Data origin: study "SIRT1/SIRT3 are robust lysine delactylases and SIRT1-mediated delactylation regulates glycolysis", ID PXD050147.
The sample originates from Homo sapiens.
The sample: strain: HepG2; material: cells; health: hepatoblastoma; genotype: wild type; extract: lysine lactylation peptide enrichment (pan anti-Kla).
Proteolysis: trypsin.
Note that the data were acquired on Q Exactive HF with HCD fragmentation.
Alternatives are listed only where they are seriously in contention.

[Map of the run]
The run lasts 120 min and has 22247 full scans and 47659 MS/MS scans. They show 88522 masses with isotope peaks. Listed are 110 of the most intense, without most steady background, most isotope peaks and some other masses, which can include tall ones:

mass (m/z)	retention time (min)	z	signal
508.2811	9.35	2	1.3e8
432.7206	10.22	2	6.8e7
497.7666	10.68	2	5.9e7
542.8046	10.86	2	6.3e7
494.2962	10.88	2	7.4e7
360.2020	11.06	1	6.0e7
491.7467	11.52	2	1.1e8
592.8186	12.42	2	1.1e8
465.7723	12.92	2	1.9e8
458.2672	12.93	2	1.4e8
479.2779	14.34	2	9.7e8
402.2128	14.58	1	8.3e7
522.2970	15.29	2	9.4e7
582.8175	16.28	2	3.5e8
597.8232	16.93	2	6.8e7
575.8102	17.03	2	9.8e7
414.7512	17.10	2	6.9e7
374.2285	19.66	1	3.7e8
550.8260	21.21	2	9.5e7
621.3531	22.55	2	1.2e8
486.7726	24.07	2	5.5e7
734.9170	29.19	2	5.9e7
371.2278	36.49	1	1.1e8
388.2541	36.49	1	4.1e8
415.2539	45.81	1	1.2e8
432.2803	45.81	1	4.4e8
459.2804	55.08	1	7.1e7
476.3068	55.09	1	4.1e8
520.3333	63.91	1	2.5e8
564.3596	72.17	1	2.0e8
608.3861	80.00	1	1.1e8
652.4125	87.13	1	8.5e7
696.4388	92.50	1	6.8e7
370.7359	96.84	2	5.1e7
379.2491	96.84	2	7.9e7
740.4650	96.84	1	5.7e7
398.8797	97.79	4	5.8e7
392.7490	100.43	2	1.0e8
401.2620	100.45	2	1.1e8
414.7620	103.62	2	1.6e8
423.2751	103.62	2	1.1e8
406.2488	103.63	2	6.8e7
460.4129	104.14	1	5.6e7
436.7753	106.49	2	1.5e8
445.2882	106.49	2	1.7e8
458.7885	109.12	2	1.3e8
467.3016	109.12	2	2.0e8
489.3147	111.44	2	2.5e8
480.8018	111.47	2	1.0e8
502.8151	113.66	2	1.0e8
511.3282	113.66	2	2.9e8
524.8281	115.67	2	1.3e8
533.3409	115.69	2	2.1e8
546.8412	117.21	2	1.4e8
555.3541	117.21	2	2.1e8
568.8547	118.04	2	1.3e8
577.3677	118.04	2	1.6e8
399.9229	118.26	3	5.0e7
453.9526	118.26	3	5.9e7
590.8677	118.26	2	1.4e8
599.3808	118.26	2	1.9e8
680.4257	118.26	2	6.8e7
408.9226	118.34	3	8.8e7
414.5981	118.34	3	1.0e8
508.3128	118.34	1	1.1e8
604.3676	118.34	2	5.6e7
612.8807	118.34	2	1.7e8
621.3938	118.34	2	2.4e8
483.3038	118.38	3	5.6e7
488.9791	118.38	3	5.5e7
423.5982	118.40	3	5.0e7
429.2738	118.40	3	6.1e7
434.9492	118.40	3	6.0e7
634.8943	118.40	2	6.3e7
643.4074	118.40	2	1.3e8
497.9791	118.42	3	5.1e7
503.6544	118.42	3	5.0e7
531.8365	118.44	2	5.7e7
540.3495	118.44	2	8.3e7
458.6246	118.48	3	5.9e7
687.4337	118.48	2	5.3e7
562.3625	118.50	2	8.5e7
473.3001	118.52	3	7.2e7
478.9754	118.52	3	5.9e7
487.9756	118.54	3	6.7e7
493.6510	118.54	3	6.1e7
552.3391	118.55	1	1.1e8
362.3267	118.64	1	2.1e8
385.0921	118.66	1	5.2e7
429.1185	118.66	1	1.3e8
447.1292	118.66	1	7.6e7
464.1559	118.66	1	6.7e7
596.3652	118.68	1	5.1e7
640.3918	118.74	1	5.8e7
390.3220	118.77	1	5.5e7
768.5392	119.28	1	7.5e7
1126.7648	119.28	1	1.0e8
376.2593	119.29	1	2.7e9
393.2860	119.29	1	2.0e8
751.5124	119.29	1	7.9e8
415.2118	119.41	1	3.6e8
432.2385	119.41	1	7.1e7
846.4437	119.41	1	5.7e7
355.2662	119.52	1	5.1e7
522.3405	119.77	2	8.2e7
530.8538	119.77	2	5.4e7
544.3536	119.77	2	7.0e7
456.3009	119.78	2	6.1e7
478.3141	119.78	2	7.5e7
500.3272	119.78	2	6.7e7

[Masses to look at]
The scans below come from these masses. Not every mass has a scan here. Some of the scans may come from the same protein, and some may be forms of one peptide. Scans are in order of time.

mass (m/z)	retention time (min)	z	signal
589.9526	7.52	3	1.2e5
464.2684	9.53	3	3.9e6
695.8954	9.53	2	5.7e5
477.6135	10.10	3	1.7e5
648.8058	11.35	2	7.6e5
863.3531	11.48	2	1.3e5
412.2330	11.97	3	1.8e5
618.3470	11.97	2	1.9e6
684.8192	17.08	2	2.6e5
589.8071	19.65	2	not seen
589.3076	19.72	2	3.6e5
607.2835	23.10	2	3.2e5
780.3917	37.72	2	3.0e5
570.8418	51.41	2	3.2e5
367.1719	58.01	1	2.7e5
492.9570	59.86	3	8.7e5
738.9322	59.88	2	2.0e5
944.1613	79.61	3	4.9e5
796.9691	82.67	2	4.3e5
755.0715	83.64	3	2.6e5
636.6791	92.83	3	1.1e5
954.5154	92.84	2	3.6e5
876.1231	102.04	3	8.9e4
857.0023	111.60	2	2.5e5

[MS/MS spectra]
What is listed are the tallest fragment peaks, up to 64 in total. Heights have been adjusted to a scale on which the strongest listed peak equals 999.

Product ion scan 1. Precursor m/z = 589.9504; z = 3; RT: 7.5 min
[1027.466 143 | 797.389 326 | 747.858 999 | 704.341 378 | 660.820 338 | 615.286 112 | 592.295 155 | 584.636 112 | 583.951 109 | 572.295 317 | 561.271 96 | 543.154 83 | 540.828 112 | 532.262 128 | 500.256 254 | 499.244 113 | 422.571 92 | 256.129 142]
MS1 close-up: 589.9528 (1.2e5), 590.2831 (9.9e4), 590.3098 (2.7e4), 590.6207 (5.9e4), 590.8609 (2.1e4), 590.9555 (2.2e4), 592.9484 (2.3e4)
ID: SSVSSHRPK[Lactyl]DDGGGGPR (prob. 0.85)
From: Zinc finger protein 318 (ZNF318, Q5VUA4)
Labelled peaks: 500.256 (y6), 615.286 (y7), 1027.466 (y10), 592.295 (y11++), 660.820 (y12++), 704.341 (y13++), 747.858 (y14++), 797.389 (y15++), 256.129 (b3-H2O), 583.951 (prec-H2O+++)

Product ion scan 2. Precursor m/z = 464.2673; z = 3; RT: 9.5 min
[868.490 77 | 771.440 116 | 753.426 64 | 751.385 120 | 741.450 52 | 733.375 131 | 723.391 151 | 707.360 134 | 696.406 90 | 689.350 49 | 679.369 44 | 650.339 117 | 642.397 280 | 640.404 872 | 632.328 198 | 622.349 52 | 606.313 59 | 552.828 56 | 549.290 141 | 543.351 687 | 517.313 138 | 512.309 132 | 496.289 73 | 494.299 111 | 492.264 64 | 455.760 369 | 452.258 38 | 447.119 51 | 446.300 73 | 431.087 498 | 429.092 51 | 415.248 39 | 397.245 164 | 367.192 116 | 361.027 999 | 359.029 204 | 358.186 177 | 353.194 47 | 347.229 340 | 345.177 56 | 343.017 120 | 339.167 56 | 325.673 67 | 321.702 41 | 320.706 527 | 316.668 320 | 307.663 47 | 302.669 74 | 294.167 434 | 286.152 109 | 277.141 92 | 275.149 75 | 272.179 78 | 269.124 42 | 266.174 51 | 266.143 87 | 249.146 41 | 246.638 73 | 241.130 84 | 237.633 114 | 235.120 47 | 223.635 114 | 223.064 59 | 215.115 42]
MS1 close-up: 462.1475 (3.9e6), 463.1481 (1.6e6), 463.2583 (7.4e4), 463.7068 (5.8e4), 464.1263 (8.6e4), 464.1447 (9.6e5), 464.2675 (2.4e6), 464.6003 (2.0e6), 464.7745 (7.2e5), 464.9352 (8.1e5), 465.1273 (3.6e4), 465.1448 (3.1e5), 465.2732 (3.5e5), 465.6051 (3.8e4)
ID: RHPTGTTPPVK[Lactyl]K (prob. 0.85)
From: Paired amphipathic helix protein Sin3a (SIN3A, Q96ST3)
Labelled peaks: 347.229 (y2), 446.300 (y3), 543.351 (y4), 272.179 (y4++), 640.404 (y5), 320.706 (y5++), 741.450 (y6), 294.167 (b2), 492.264 (b4), 246.638 (b4++), 549.290 (b5), 275.149 (b5++), 650.339 (b6), 325.673 (b6++), 751.385 (b7), 277.141 (b2-NH3), 237.633 (b4-H2O++), 266.143 (b5-H2O++), 632.328 (b6-H2O), 316.668 (b6-H2O++), 733.375 (b7-H2O), 367.192 (b7-H2O++), 266.174 (a2), 723.391 (a7), 235.120 (int. HP), 397.245 (int. PVK[Lactyl]), 494.299 (int. PPVK[Lactyl])

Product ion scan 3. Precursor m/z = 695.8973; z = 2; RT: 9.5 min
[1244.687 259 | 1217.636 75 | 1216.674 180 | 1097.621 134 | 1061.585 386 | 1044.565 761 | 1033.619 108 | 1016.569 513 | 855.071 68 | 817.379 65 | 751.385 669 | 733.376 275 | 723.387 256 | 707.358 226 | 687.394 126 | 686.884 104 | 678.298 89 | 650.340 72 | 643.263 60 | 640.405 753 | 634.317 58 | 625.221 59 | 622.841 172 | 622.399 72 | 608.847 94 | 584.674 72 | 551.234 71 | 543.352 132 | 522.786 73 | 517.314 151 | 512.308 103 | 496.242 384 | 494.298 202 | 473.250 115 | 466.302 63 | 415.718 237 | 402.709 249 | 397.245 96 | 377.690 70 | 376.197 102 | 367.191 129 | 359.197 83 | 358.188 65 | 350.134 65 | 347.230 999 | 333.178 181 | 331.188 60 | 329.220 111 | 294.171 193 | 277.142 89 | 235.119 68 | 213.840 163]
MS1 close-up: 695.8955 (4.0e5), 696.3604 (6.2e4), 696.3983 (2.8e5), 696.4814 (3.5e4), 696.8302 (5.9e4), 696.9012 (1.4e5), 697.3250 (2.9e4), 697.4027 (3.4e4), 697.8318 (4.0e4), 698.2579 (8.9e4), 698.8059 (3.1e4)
The same neutral mass as scan 2, at another charge and at about the same time. Recurring here: scan 2's b2, b6, b7, y2, y4 and y5.
ID: RHPTGTTPPVK[Lactyl]K (prob. 0.75)
From: Paired amphipathic helix protein Sin3a (SIN3A, Q96ST3), if the peptide is right
Labelled peaks: 347.230 (y2), 543.352 (y4), 640.405 (y5), 1097.621 (y10), 294.171 (b2), 650.340 (b6), 751.385 (b7), 376.197 (b7++), 473.250 (b9++), 1044.565 (b10), 522.786 (b10++), 1244.687 (b11), 622.841 (b11++), 329.220 (y2-H2O), 1216.674 (y11-H2O), 608.847 (y11-H2O++), 277.142 (b2-NH3), 733.376 (b7-H2O), 367.191 (b7-H2O++), 415.718 (b8-H2O++), 723.387 (a7), 1016.569 (a10), 686.884 (prec-H2O++), 687.394 (prec-NH3++), 235.119 (int. HP), 397.245 (int. PVK[Lactyl]), 494.298 (int. PPVK[Lactyl])

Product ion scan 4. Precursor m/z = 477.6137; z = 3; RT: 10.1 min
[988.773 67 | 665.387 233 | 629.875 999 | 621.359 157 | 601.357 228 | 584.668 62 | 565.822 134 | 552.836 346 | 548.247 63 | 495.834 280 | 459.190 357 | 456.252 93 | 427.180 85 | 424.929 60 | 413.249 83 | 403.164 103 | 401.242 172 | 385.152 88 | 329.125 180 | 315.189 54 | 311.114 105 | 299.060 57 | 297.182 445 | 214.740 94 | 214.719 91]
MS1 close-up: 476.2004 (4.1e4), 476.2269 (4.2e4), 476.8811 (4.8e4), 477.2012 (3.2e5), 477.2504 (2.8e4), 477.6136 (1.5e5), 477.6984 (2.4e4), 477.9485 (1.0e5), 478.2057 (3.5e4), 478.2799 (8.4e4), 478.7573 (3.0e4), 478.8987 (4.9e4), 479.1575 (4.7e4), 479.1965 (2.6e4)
ID: TAGPPK[Lactyl]RPGRPPK (prob. 0.25) / TAGPPKRPGRPPK[Lactyl] (prob. 0.05)
Localization is not certain.
From: Peregrin (BRPF1, P55201), if the peptide is right
Labelled peaks, taking the likeliest candidate: 552.836 (y9++), 601.357 (y10++), 401.242 (y10+++), 629.875 (y11++), 665.387 (y12++), 621.359 (y11-NH3++)

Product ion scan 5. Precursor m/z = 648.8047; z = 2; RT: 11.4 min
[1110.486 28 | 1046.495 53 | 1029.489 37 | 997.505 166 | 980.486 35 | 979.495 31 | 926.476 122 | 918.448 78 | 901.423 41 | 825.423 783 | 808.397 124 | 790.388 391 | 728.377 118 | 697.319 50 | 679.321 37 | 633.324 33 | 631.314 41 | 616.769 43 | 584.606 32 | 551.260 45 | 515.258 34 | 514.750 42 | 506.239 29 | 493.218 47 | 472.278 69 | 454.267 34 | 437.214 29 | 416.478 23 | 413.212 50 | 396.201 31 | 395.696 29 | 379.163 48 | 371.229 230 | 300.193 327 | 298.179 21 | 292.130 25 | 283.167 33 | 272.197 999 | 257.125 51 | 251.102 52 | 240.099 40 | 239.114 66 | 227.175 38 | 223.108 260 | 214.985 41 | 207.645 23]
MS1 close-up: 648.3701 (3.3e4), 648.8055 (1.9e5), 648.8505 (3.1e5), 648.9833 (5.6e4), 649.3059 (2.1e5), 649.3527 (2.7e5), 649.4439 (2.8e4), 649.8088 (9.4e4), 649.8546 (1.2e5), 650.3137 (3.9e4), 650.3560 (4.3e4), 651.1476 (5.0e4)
ID: SYQQPK[Lactyl]C[Carbamidomethyl]TGR (prob. 0.40)
From: Paired amphipathic helix protein Sin3a (SIN3A, Q96ST3), if the peptide is right
Labelled peaks: 493.218 (y4), 790.388 (y6), 395.696 (y6++), 918.448 (y7), 1046.495 (y8), 251.102 (b2), 379.163 (b3), 901.423 (y7-NH3), 1029.489 (y8-NH3), 514.750 (y8-H2O++), 223.108 (a2)

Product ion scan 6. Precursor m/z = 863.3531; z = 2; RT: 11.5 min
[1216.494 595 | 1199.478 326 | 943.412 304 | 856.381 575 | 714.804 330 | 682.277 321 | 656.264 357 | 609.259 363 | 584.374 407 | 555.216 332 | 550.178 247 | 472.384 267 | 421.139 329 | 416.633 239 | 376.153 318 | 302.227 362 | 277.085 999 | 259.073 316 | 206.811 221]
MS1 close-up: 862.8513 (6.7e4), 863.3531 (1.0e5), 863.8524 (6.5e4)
ID: DSSQHTK[Lactyl]SSGEM[Oxidation]EVD via the M+1 peak (prob. 0.40)
From: Heat shock 70 kDa protein 4L (HSPA4L, O95757), if the peptide is right
Labelled peaks: 555.216 (b5), 656.264 (b6), 856.381 (b7), 943.412 (b8), 682.277 (b12++), 1199.478 (b11-NH3), 376.153 (int. M[Oxidation]EV), 421.139 (int. SGEM[Oxidation])

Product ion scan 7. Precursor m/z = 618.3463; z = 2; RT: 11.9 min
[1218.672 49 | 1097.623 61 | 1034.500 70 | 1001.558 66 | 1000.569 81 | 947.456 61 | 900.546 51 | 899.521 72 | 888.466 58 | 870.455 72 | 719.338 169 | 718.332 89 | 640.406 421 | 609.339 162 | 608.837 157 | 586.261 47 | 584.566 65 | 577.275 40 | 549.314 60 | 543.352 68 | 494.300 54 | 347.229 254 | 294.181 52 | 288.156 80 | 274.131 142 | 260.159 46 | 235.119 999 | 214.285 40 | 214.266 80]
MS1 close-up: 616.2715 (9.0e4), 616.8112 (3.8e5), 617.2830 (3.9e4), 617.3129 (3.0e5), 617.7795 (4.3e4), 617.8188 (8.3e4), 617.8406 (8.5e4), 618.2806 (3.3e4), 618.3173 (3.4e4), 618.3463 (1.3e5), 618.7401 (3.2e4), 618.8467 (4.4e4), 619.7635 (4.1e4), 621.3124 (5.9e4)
ID: HPTGTTPPVK[Lactyl]K via the M+1 peak (prob. 0.75)
From: Paired amphipathic helix protein Sin3a (SIN3A, Q96ST3), if the peptide is right
Labelled peaks: 347.229 (y2), 543.352 (y4), 640.406 (y5), 899.521 (y8), 1000.569 (y9), 1097.623 (y10), 549.314 (y10++), 235.119 (b2), 888.466 (b9), 577.275 (b6-H2O), 870.455 (b9-H2O), 608.837 (prec-H2O++), 294.181 (int. PPV), 494.300 (int. PPVK[Lactyl]), 609.339 (prec-H2O++ M+1)

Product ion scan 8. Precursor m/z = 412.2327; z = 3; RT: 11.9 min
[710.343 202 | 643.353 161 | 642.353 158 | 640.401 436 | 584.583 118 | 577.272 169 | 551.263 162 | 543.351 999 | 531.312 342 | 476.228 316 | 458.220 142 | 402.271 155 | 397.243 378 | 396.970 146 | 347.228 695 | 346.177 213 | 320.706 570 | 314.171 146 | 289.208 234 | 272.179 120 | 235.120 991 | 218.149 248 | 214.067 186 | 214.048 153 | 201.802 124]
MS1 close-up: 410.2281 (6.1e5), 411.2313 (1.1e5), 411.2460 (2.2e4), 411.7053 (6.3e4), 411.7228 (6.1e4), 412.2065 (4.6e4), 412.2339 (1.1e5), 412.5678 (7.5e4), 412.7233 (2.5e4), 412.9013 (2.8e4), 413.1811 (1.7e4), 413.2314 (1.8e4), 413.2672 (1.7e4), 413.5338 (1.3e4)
ID: HPTGTTPPVK[Lactyl]K (prob. 0.35)
From: Paired amphipathic helix protein Sin3a (SIN3A, Q96ST3), if the peptide is right
Labelled peaks: 347.228 (y2), 543.351 (y4), 272.179 (y4++), 640.401 (y5), 320.706 (y5++), 235.120 (b2), 476.228 (b5-H2O), 577.272 (b6-H2O), 397.243 (int. PVK[Lactyl])

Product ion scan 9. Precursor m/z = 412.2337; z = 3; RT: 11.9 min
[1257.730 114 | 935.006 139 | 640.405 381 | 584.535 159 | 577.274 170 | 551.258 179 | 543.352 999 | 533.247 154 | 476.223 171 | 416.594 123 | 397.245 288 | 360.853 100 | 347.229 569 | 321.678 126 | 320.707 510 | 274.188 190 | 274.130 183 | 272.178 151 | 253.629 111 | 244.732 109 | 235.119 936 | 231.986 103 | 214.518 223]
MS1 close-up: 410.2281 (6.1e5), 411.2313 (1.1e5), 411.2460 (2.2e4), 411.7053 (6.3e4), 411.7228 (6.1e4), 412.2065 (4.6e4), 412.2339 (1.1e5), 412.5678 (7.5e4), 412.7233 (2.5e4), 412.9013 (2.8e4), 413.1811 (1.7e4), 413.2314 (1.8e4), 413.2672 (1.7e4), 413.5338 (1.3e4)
ID: HPTGTTPPVK[Lactyl]K (prob. 0.35)
From: Paired amphipathic helix protein Sin3a (SIN3A, Q96ST3), if the peptide is right
Labelled peaks: 347.229 (y2), 543.352 (y4), 272.178 (y4++), 640.405 (y5), 320.707 (y5++), 235.119 (b2), 476.223 (b5-H2O), 577.274 (b6-H2O), 397.245 (int. PVK[Lactyl])

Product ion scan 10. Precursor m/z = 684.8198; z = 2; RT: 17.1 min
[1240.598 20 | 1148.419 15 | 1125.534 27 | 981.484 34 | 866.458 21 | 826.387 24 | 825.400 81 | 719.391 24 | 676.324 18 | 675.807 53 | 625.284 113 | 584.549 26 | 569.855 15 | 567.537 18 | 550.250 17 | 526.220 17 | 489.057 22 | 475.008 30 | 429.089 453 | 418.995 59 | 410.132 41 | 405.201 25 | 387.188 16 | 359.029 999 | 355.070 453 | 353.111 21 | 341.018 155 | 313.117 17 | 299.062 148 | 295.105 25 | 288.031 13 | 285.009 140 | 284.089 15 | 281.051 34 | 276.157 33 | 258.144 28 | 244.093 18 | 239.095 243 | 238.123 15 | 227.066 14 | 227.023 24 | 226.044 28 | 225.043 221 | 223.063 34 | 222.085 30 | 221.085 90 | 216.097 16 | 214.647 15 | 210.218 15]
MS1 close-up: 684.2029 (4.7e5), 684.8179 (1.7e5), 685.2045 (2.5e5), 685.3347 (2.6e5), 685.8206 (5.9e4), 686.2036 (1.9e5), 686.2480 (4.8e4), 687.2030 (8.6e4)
ID: QDGSGVK[Lactyl]GYEEK (prob. 0.40)
From: Transcriptional repressor p66-beta (GATAD2B, Q8WXI9), if the peptide is right
Labelled peaks: 276.157 (y2), 405.201 (y3), 625.284 (y5), 825.400 (y6), 981.484 (y8), 1125.534 (y10), 244.093 (b2), 258.144 (y2-H2O), 387.188 (y3-H2O), 550.250 (y4-H2O), 227.066 (b2-NH3), 284.089 (b3-NH3), 526.220 (b6-H2O), 216.097 (a2), 675.807 (prec-H2O++)

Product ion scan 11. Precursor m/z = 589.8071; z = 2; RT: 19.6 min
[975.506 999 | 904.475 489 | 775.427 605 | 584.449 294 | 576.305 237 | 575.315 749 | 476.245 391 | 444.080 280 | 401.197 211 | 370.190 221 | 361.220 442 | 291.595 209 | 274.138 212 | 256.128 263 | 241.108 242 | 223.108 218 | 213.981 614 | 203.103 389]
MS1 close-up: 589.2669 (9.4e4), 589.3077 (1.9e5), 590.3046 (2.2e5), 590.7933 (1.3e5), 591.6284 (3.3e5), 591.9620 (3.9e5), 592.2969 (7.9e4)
ID: TTAEK[Lactyl]VDSVR via the M+1 peak (prob. 0.90)
From: Paired amphipathic helix protein Sin3a (SIN3A, Q96ST3)
Labelled peaks: 361.220 (y3), 476.245 (y4), 575.315 (y5), 775.427 (y6), 904.475 (y7), 975.506 (y8), 203.103 (b2), 274.138 (b3), 256.128 (b3-H2O)

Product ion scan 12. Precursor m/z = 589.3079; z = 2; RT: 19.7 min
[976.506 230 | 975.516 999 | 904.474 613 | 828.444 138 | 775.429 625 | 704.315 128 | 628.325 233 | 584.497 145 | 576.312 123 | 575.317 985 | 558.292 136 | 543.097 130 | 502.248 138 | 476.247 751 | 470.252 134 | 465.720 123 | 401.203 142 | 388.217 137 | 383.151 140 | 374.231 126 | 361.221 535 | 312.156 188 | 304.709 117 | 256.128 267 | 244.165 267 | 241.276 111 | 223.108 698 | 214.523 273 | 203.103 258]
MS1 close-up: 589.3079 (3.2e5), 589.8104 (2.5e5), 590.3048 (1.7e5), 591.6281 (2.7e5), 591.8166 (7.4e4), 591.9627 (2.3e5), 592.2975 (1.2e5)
ID: TTAEK[Lactyl]VDSVR (prob. 0.90)
From: Paired amphipathic helix protein Sin3a (SIN3A, Q96ST3)
Labelled peaks: 361.221 (y3), 476.247 (y4), 575.317 (y5), 775.429 (y6), 388.217 (y6++), 904.474 (y7), 975.516 (y8), 203.103 (b2), 502.248 (b9++), 558.292 (y5-NH3), 256.128 (b3-H2O), 401.203 (int. AEK[Lactyl])

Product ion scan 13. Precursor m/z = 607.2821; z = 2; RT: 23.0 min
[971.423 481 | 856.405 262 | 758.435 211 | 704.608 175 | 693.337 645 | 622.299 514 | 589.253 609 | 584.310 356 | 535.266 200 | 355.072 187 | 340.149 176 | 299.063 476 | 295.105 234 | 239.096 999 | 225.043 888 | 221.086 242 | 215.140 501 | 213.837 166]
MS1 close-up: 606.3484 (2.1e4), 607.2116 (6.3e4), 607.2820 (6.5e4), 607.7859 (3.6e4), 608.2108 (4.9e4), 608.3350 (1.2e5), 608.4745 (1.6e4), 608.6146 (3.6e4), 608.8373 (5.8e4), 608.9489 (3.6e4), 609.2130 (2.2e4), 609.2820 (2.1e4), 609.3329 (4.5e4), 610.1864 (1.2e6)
ID: EIDYASC[Carbamidomethyl]K[Lactyl]R (prob. 0.90)
From: Paired amphipathic helix protein Sin3a (SIN3A, Q96ST3) (or a close relative)
Labelled peaks: 535.266 (y3), 622.299 (y4), 693.337 (y5), 856.405 (y6), 971.423 (y7), 340.149 (b3-H2O), 215.140 (a2)

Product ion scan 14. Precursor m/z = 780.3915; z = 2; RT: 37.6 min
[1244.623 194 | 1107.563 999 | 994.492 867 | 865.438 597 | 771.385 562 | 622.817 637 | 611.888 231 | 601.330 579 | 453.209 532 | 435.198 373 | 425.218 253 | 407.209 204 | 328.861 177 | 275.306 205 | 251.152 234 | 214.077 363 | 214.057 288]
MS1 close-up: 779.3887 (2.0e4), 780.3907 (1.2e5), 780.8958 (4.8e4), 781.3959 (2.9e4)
ID: ESVHLETYPK[Lactyl]ER (prob. 0.40)
From: Paired amphipathic helix protein Sin3a (SIN3A, Q96ST3), if the peptide is right
Labelled peaks: 601.330 (y4), 865.438 (y6), 994.492 (y7), 1107.563 (y8), 1244.623 (y9), 622.817 (y9++), 453.209 (b4), 435.198 (b4-H2O), 771.385 (prec-H2O++), 251.152 (int. HL)

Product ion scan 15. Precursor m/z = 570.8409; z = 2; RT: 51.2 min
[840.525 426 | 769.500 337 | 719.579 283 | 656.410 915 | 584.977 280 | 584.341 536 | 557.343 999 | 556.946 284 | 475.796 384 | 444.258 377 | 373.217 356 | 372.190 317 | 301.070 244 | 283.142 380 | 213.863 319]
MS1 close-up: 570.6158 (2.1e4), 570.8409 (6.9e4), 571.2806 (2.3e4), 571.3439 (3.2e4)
ID: ATQALVLAPTR (prob. 0.99)
From: Eukaryotic initiation factor 4A-I (EIF4A1, P60842)
Labelled peaks: 373.217 (y3), 444.258 (y4), 557.343 (y5), 656.410 (y6), 769.500 (y7), 840.525 (y8), 372.190 (b4), 584.341 (b6), 475.796 (y9-H2O++), 283.142 (b3-H2O)

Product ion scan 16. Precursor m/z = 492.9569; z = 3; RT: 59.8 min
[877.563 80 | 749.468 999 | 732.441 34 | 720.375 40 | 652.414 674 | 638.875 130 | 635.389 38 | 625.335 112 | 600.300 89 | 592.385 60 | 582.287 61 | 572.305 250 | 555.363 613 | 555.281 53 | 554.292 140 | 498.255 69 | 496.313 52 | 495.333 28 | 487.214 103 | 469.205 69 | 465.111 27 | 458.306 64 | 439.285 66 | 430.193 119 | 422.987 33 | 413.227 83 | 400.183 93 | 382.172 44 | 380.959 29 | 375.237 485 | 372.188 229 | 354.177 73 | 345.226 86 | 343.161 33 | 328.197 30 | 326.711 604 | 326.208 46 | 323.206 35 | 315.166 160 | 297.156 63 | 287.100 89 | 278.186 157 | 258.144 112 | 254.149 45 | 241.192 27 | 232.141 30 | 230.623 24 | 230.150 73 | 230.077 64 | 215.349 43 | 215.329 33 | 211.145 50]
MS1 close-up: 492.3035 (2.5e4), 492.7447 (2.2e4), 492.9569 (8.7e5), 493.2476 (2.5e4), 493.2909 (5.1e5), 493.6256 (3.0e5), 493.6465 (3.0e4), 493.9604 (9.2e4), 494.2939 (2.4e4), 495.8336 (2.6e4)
ID: K[Lactyl]GGDGIKPPPIIGR (prob. 0.90)
From: Obg-like ATPase 1 (OLA1, Q9NTK5)
Labelled peaks: 232.141 (y2), 345.226 (y3), 458.306 (y4), 555.363 (y5), 278.186 (y5++), 652.414 (y6), 326.711 (y6++), 749.468 (y7), 375.237 (y7++), 877.563 (y8), 439.285 (y8++), 638.875 (y13++), 258.144 (b2), 315.166 (b3), 430.193 (b4), 487.214 (b5), 600.300 (b6), 413.227 (b8++), 328.197 (y3-NH3), 635.389 (y6-NH3), 732.441 (y7-NH3), 297.156 (b3-H2O), 469.205 (b5-H2O), 582.287 (b6-H2O), 230.150 (a2), 572.305 (a6), 211.145 (int. PI), 230.077 (int. GGD), 287.100 (int. GGDG), 323.206 (int. KPP), 343.161 (int. GDGI)

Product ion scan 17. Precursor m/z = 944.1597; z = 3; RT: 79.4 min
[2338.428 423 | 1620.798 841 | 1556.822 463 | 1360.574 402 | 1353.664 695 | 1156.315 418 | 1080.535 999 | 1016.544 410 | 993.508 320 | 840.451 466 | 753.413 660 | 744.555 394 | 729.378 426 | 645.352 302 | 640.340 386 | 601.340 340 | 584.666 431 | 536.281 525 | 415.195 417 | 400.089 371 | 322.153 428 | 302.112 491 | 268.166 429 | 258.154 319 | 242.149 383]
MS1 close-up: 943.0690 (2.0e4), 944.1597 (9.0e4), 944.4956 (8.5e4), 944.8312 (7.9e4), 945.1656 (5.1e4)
ID: LQQQAALSPTTAPAVSSVSK[Lactyl]QETIM[Oxidation]R (prob. 0.40)
From: Transcriptional repressor p66-beta (GATAD2B, Q8WXI9), if the peptide is right
Labelled peaks: 322.153 (y2), 536.281 (y4), 993.508 (y7), 1080.535 (y8), 1353.664 (y11), 1620.798 (y14), 242.149 (b2), 640.340 (b6), 753.413 (b7), 840.451 (b8), 258.154 (y2-CH4SO), 1556.822 (y14-CH4SO), 268.166 (int. PAV)

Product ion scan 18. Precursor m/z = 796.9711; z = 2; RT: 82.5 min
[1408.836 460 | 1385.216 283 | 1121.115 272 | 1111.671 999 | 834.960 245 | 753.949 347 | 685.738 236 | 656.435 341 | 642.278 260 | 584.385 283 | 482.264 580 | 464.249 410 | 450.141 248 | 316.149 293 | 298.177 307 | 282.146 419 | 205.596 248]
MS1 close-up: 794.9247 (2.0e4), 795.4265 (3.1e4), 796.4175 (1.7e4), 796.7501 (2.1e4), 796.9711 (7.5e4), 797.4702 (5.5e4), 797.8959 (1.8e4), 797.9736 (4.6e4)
ID: SPPLSPVGTTPVK[Lactyl]LK (prob. 0.35)
From: Ashwin (C2orf49, Q9BVC5), if the peptide is right
Labelled peaks: 656.435 (y5), 1111.671 (y10), 1408.836 (y13), 282.146 (b3), 482.264 (b5), 464.249 (b5-H2O), 298.177 (int. PLS)

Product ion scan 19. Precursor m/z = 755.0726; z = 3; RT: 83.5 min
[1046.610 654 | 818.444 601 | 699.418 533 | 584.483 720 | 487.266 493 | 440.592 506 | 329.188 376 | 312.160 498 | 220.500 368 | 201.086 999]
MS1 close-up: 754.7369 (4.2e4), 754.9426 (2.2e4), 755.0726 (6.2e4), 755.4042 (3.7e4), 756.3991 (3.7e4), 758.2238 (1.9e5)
ID: AEVQK[Lactyl]LQM[Oxidation]EAPHIIVGTPGR via the M+1 peak (prob. 0.40)
From: Eukaryotic initiation factor 4A-I (EIF4A1, P60842), if the peptide is right
Labelled peaks: 329.188 (y3), 487.266 (y5), 699.418 (y7), 1046.610 (y10), 201.086 (b2), 312.160 (y3-NH3)

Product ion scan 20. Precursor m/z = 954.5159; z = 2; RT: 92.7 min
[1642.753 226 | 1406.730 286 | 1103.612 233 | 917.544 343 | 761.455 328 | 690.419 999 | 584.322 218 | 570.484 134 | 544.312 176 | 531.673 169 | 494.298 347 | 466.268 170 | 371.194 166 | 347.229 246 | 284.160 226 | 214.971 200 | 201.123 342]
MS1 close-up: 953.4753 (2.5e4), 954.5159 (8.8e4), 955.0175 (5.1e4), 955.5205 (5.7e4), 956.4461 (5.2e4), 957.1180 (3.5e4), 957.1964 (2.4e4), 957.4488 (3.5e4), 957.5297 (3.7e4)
ID: TVTSLGVM[Oxidation]ADGVAPVFK[Lactyl]K (prob. 0.40)
From: WW domain-binding protein 4 (WBP4, O75554), if the peptide is right
Labelled peaks: 347.229 (y2), 494.298 (y3), 690.419 (y5), 761.455 (y6), 917.544 (y8), 1103.612 (y10), 1406.730 (y13), 201.123 (b2), 284.160 (b3-H2O), 371.194 (b4-H2O), 544.312 (int. PVFK[Lactyl])

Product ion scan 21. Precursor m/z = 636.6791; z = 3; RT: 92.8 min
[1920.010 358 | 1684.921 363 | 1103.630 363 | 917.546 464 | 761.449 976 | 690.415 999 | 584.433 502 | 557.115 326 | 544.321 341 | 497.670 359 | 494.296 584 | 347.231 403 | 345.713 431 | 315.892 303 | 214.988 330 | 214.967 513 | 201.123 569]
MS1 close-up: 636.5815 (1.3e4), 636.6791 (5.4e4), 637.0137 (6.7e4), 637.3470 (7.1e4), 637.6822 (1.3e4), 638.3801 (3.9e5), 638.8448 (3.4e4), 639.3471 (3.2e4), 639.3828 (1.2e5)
ID: TVTSLGVM[Oxidation]ADGVAPVFK[Lactyl]K (prob. 0.40)
From: WW domain-binding protein 4 (WBP4, O75554), if the peptide is right
Labelled peaks: 347.231 (y2), 494.296 (y3), 690.415 (y5), 345.713 (y5++), 761.449 (y6), 917.546 (y8), 1103.630 (y10), 201.123 (b2)

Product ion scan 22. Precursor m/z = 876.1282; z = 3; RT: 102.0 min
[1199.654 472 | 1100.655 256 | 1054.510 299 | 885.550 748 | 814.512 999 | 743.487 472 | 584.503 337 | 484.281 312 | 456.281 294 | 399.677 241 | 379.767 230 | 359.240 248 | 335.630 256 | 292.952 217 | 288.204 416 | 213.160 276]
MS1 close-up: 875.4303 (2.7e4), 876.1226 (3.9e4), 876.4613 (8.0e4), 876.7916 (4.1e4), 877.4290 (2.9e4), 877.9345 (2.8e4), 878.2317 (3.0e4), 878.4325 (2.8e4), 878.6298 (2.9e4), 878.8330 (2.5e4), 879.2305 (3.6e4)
ID: VSSPLPSPSAMTDAANSQAAAK[Lactyl]LALR (prob. 0.40)
From: Transcriptional repressor p66-beta (GATAD2B, Q8WXI9), if the peptide is right
Labelled peaks: 288.204 (y2), 359.240 (y3), 743.487 (y6), 814.512 (y7), 885.550 (y8), 1100.655 (y10), 484.281 (b5), 1054.510 (b11), 456.281 (a5)

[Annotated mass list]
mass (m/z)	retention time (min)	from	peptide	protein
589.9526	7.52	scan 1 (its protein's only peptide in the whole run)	SSVSSHRPK[Lactyl]DDGGGGPR	ZNF318 (rests on one peptide)
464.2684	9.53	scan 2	RHPTGTTPPVK[Lactyl]K	SIN3A
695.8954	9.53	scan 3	RHPTGTTPPVK[Lactyl]K (uncertain)	SIN3A, if the peptide is right
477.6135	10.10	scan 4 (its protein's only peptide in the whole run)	TAGPPK[Lactyl]RPGRPPK (only a guess)	BRPF1, if the peptide is right (rests on one peptide)
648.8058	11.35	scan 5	SYQQPK[Lactyl]C[Carbamidomethyl]TGR (only a guess)	SIN3A, if the peptide is right
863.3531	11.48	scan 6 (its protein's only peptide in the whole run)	DSSQHTK[Lactyl]SSGEM[Oxidation]EVD via the M+1 peak (only a guess)	HSPA4L, if the peptide is right (rests on one peptide)
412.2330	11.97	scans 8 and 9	HPTGTTPPVK[Lactyl]K (only a guess)	SIN3A, if the peptide is right
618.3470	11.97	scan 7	HPTGTTPPVK[Lactyl]K via the M+1 peak (uncertain)	SIN3A, if the peptide is right
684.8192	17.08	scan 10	QDGSGVK[Lactyl]GYEEK (only a guess)	GATAD2B, if the peptide is right
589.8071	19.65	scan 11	TTAEK[Lactyl]VDSVR via the M+1 peak	SIN3A
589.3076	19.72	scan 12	TTAEK[Lactyl]VDSVR	SIN3A
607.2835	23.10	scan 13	EIDYASC[Carbamidomethyl]K[Lactyl]R	SIN3A (or a close relative)
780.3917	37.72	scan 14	ESVHLETYPK[Lactyl]ER (only a guess)	SIN3A, if the peptide is right
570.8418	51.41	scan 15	ATQALVLAPTR	EIF4A1
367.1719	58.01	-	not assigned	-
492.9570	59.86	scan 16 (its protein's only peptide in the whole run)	K[Lactyl]GGDGIKPPPIIGR	OLA1 (rests on one peptide)
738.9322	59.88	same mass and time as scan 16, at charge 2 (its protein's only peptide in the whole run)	K[Lactyl]GGDGIKPPPIIGR	OLA1 (rests on one peptide)
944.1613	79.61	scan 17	LQQQAALSPTTAPAVSSVSK[Lactyl]QETIM[Oxidation]R (only a guess)	GATAD2B, if the peptide is right
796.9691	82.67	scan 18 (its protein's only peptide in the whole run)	SPPLSPVGTTPVK[Lactyl]LK (only a guess)	C2orf49, if the peptide is right (rests on one peptide)
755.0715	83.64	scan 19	AEVQK[Lactyl]LQM[Oxidation]EAPHIIVGTPGR via the M+1 peak (only a guess)	EIF4A1, if the peptide is right
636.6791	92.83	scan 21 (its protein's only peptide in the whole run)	TVTSLGVM[Oxidation]ADGVAPVFK[Lactyl]K (only a guess)	WBP4, if the peptide is right (rests on one peptide)
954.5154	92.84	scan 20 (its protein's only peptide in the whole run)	TVTSLGVM[Oxidation]ADGVAPVFK[Lactyl]K (only a guess)	WBP4, if the peptide is right (rests on one peptide)
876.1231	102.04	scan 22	VSSPLPSPSAMTDAANSQAAAK[Lactyl]LALR (only a guess)	GATAD2B, if the peptide is right
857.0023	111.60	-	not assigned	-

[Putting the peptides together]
- Scans 2, 11, 12 and 13: 3 peptides of Paired amphipathic helix protein Sin3a (SIN3A, Q96ST3). These scans cover residues 392-401, 429-440 and 545-553 of its 1273 residues. 1 of the peptides could also come from a close relative. Scans 3, 5, 7, 8, 9 and 14 may belong here too.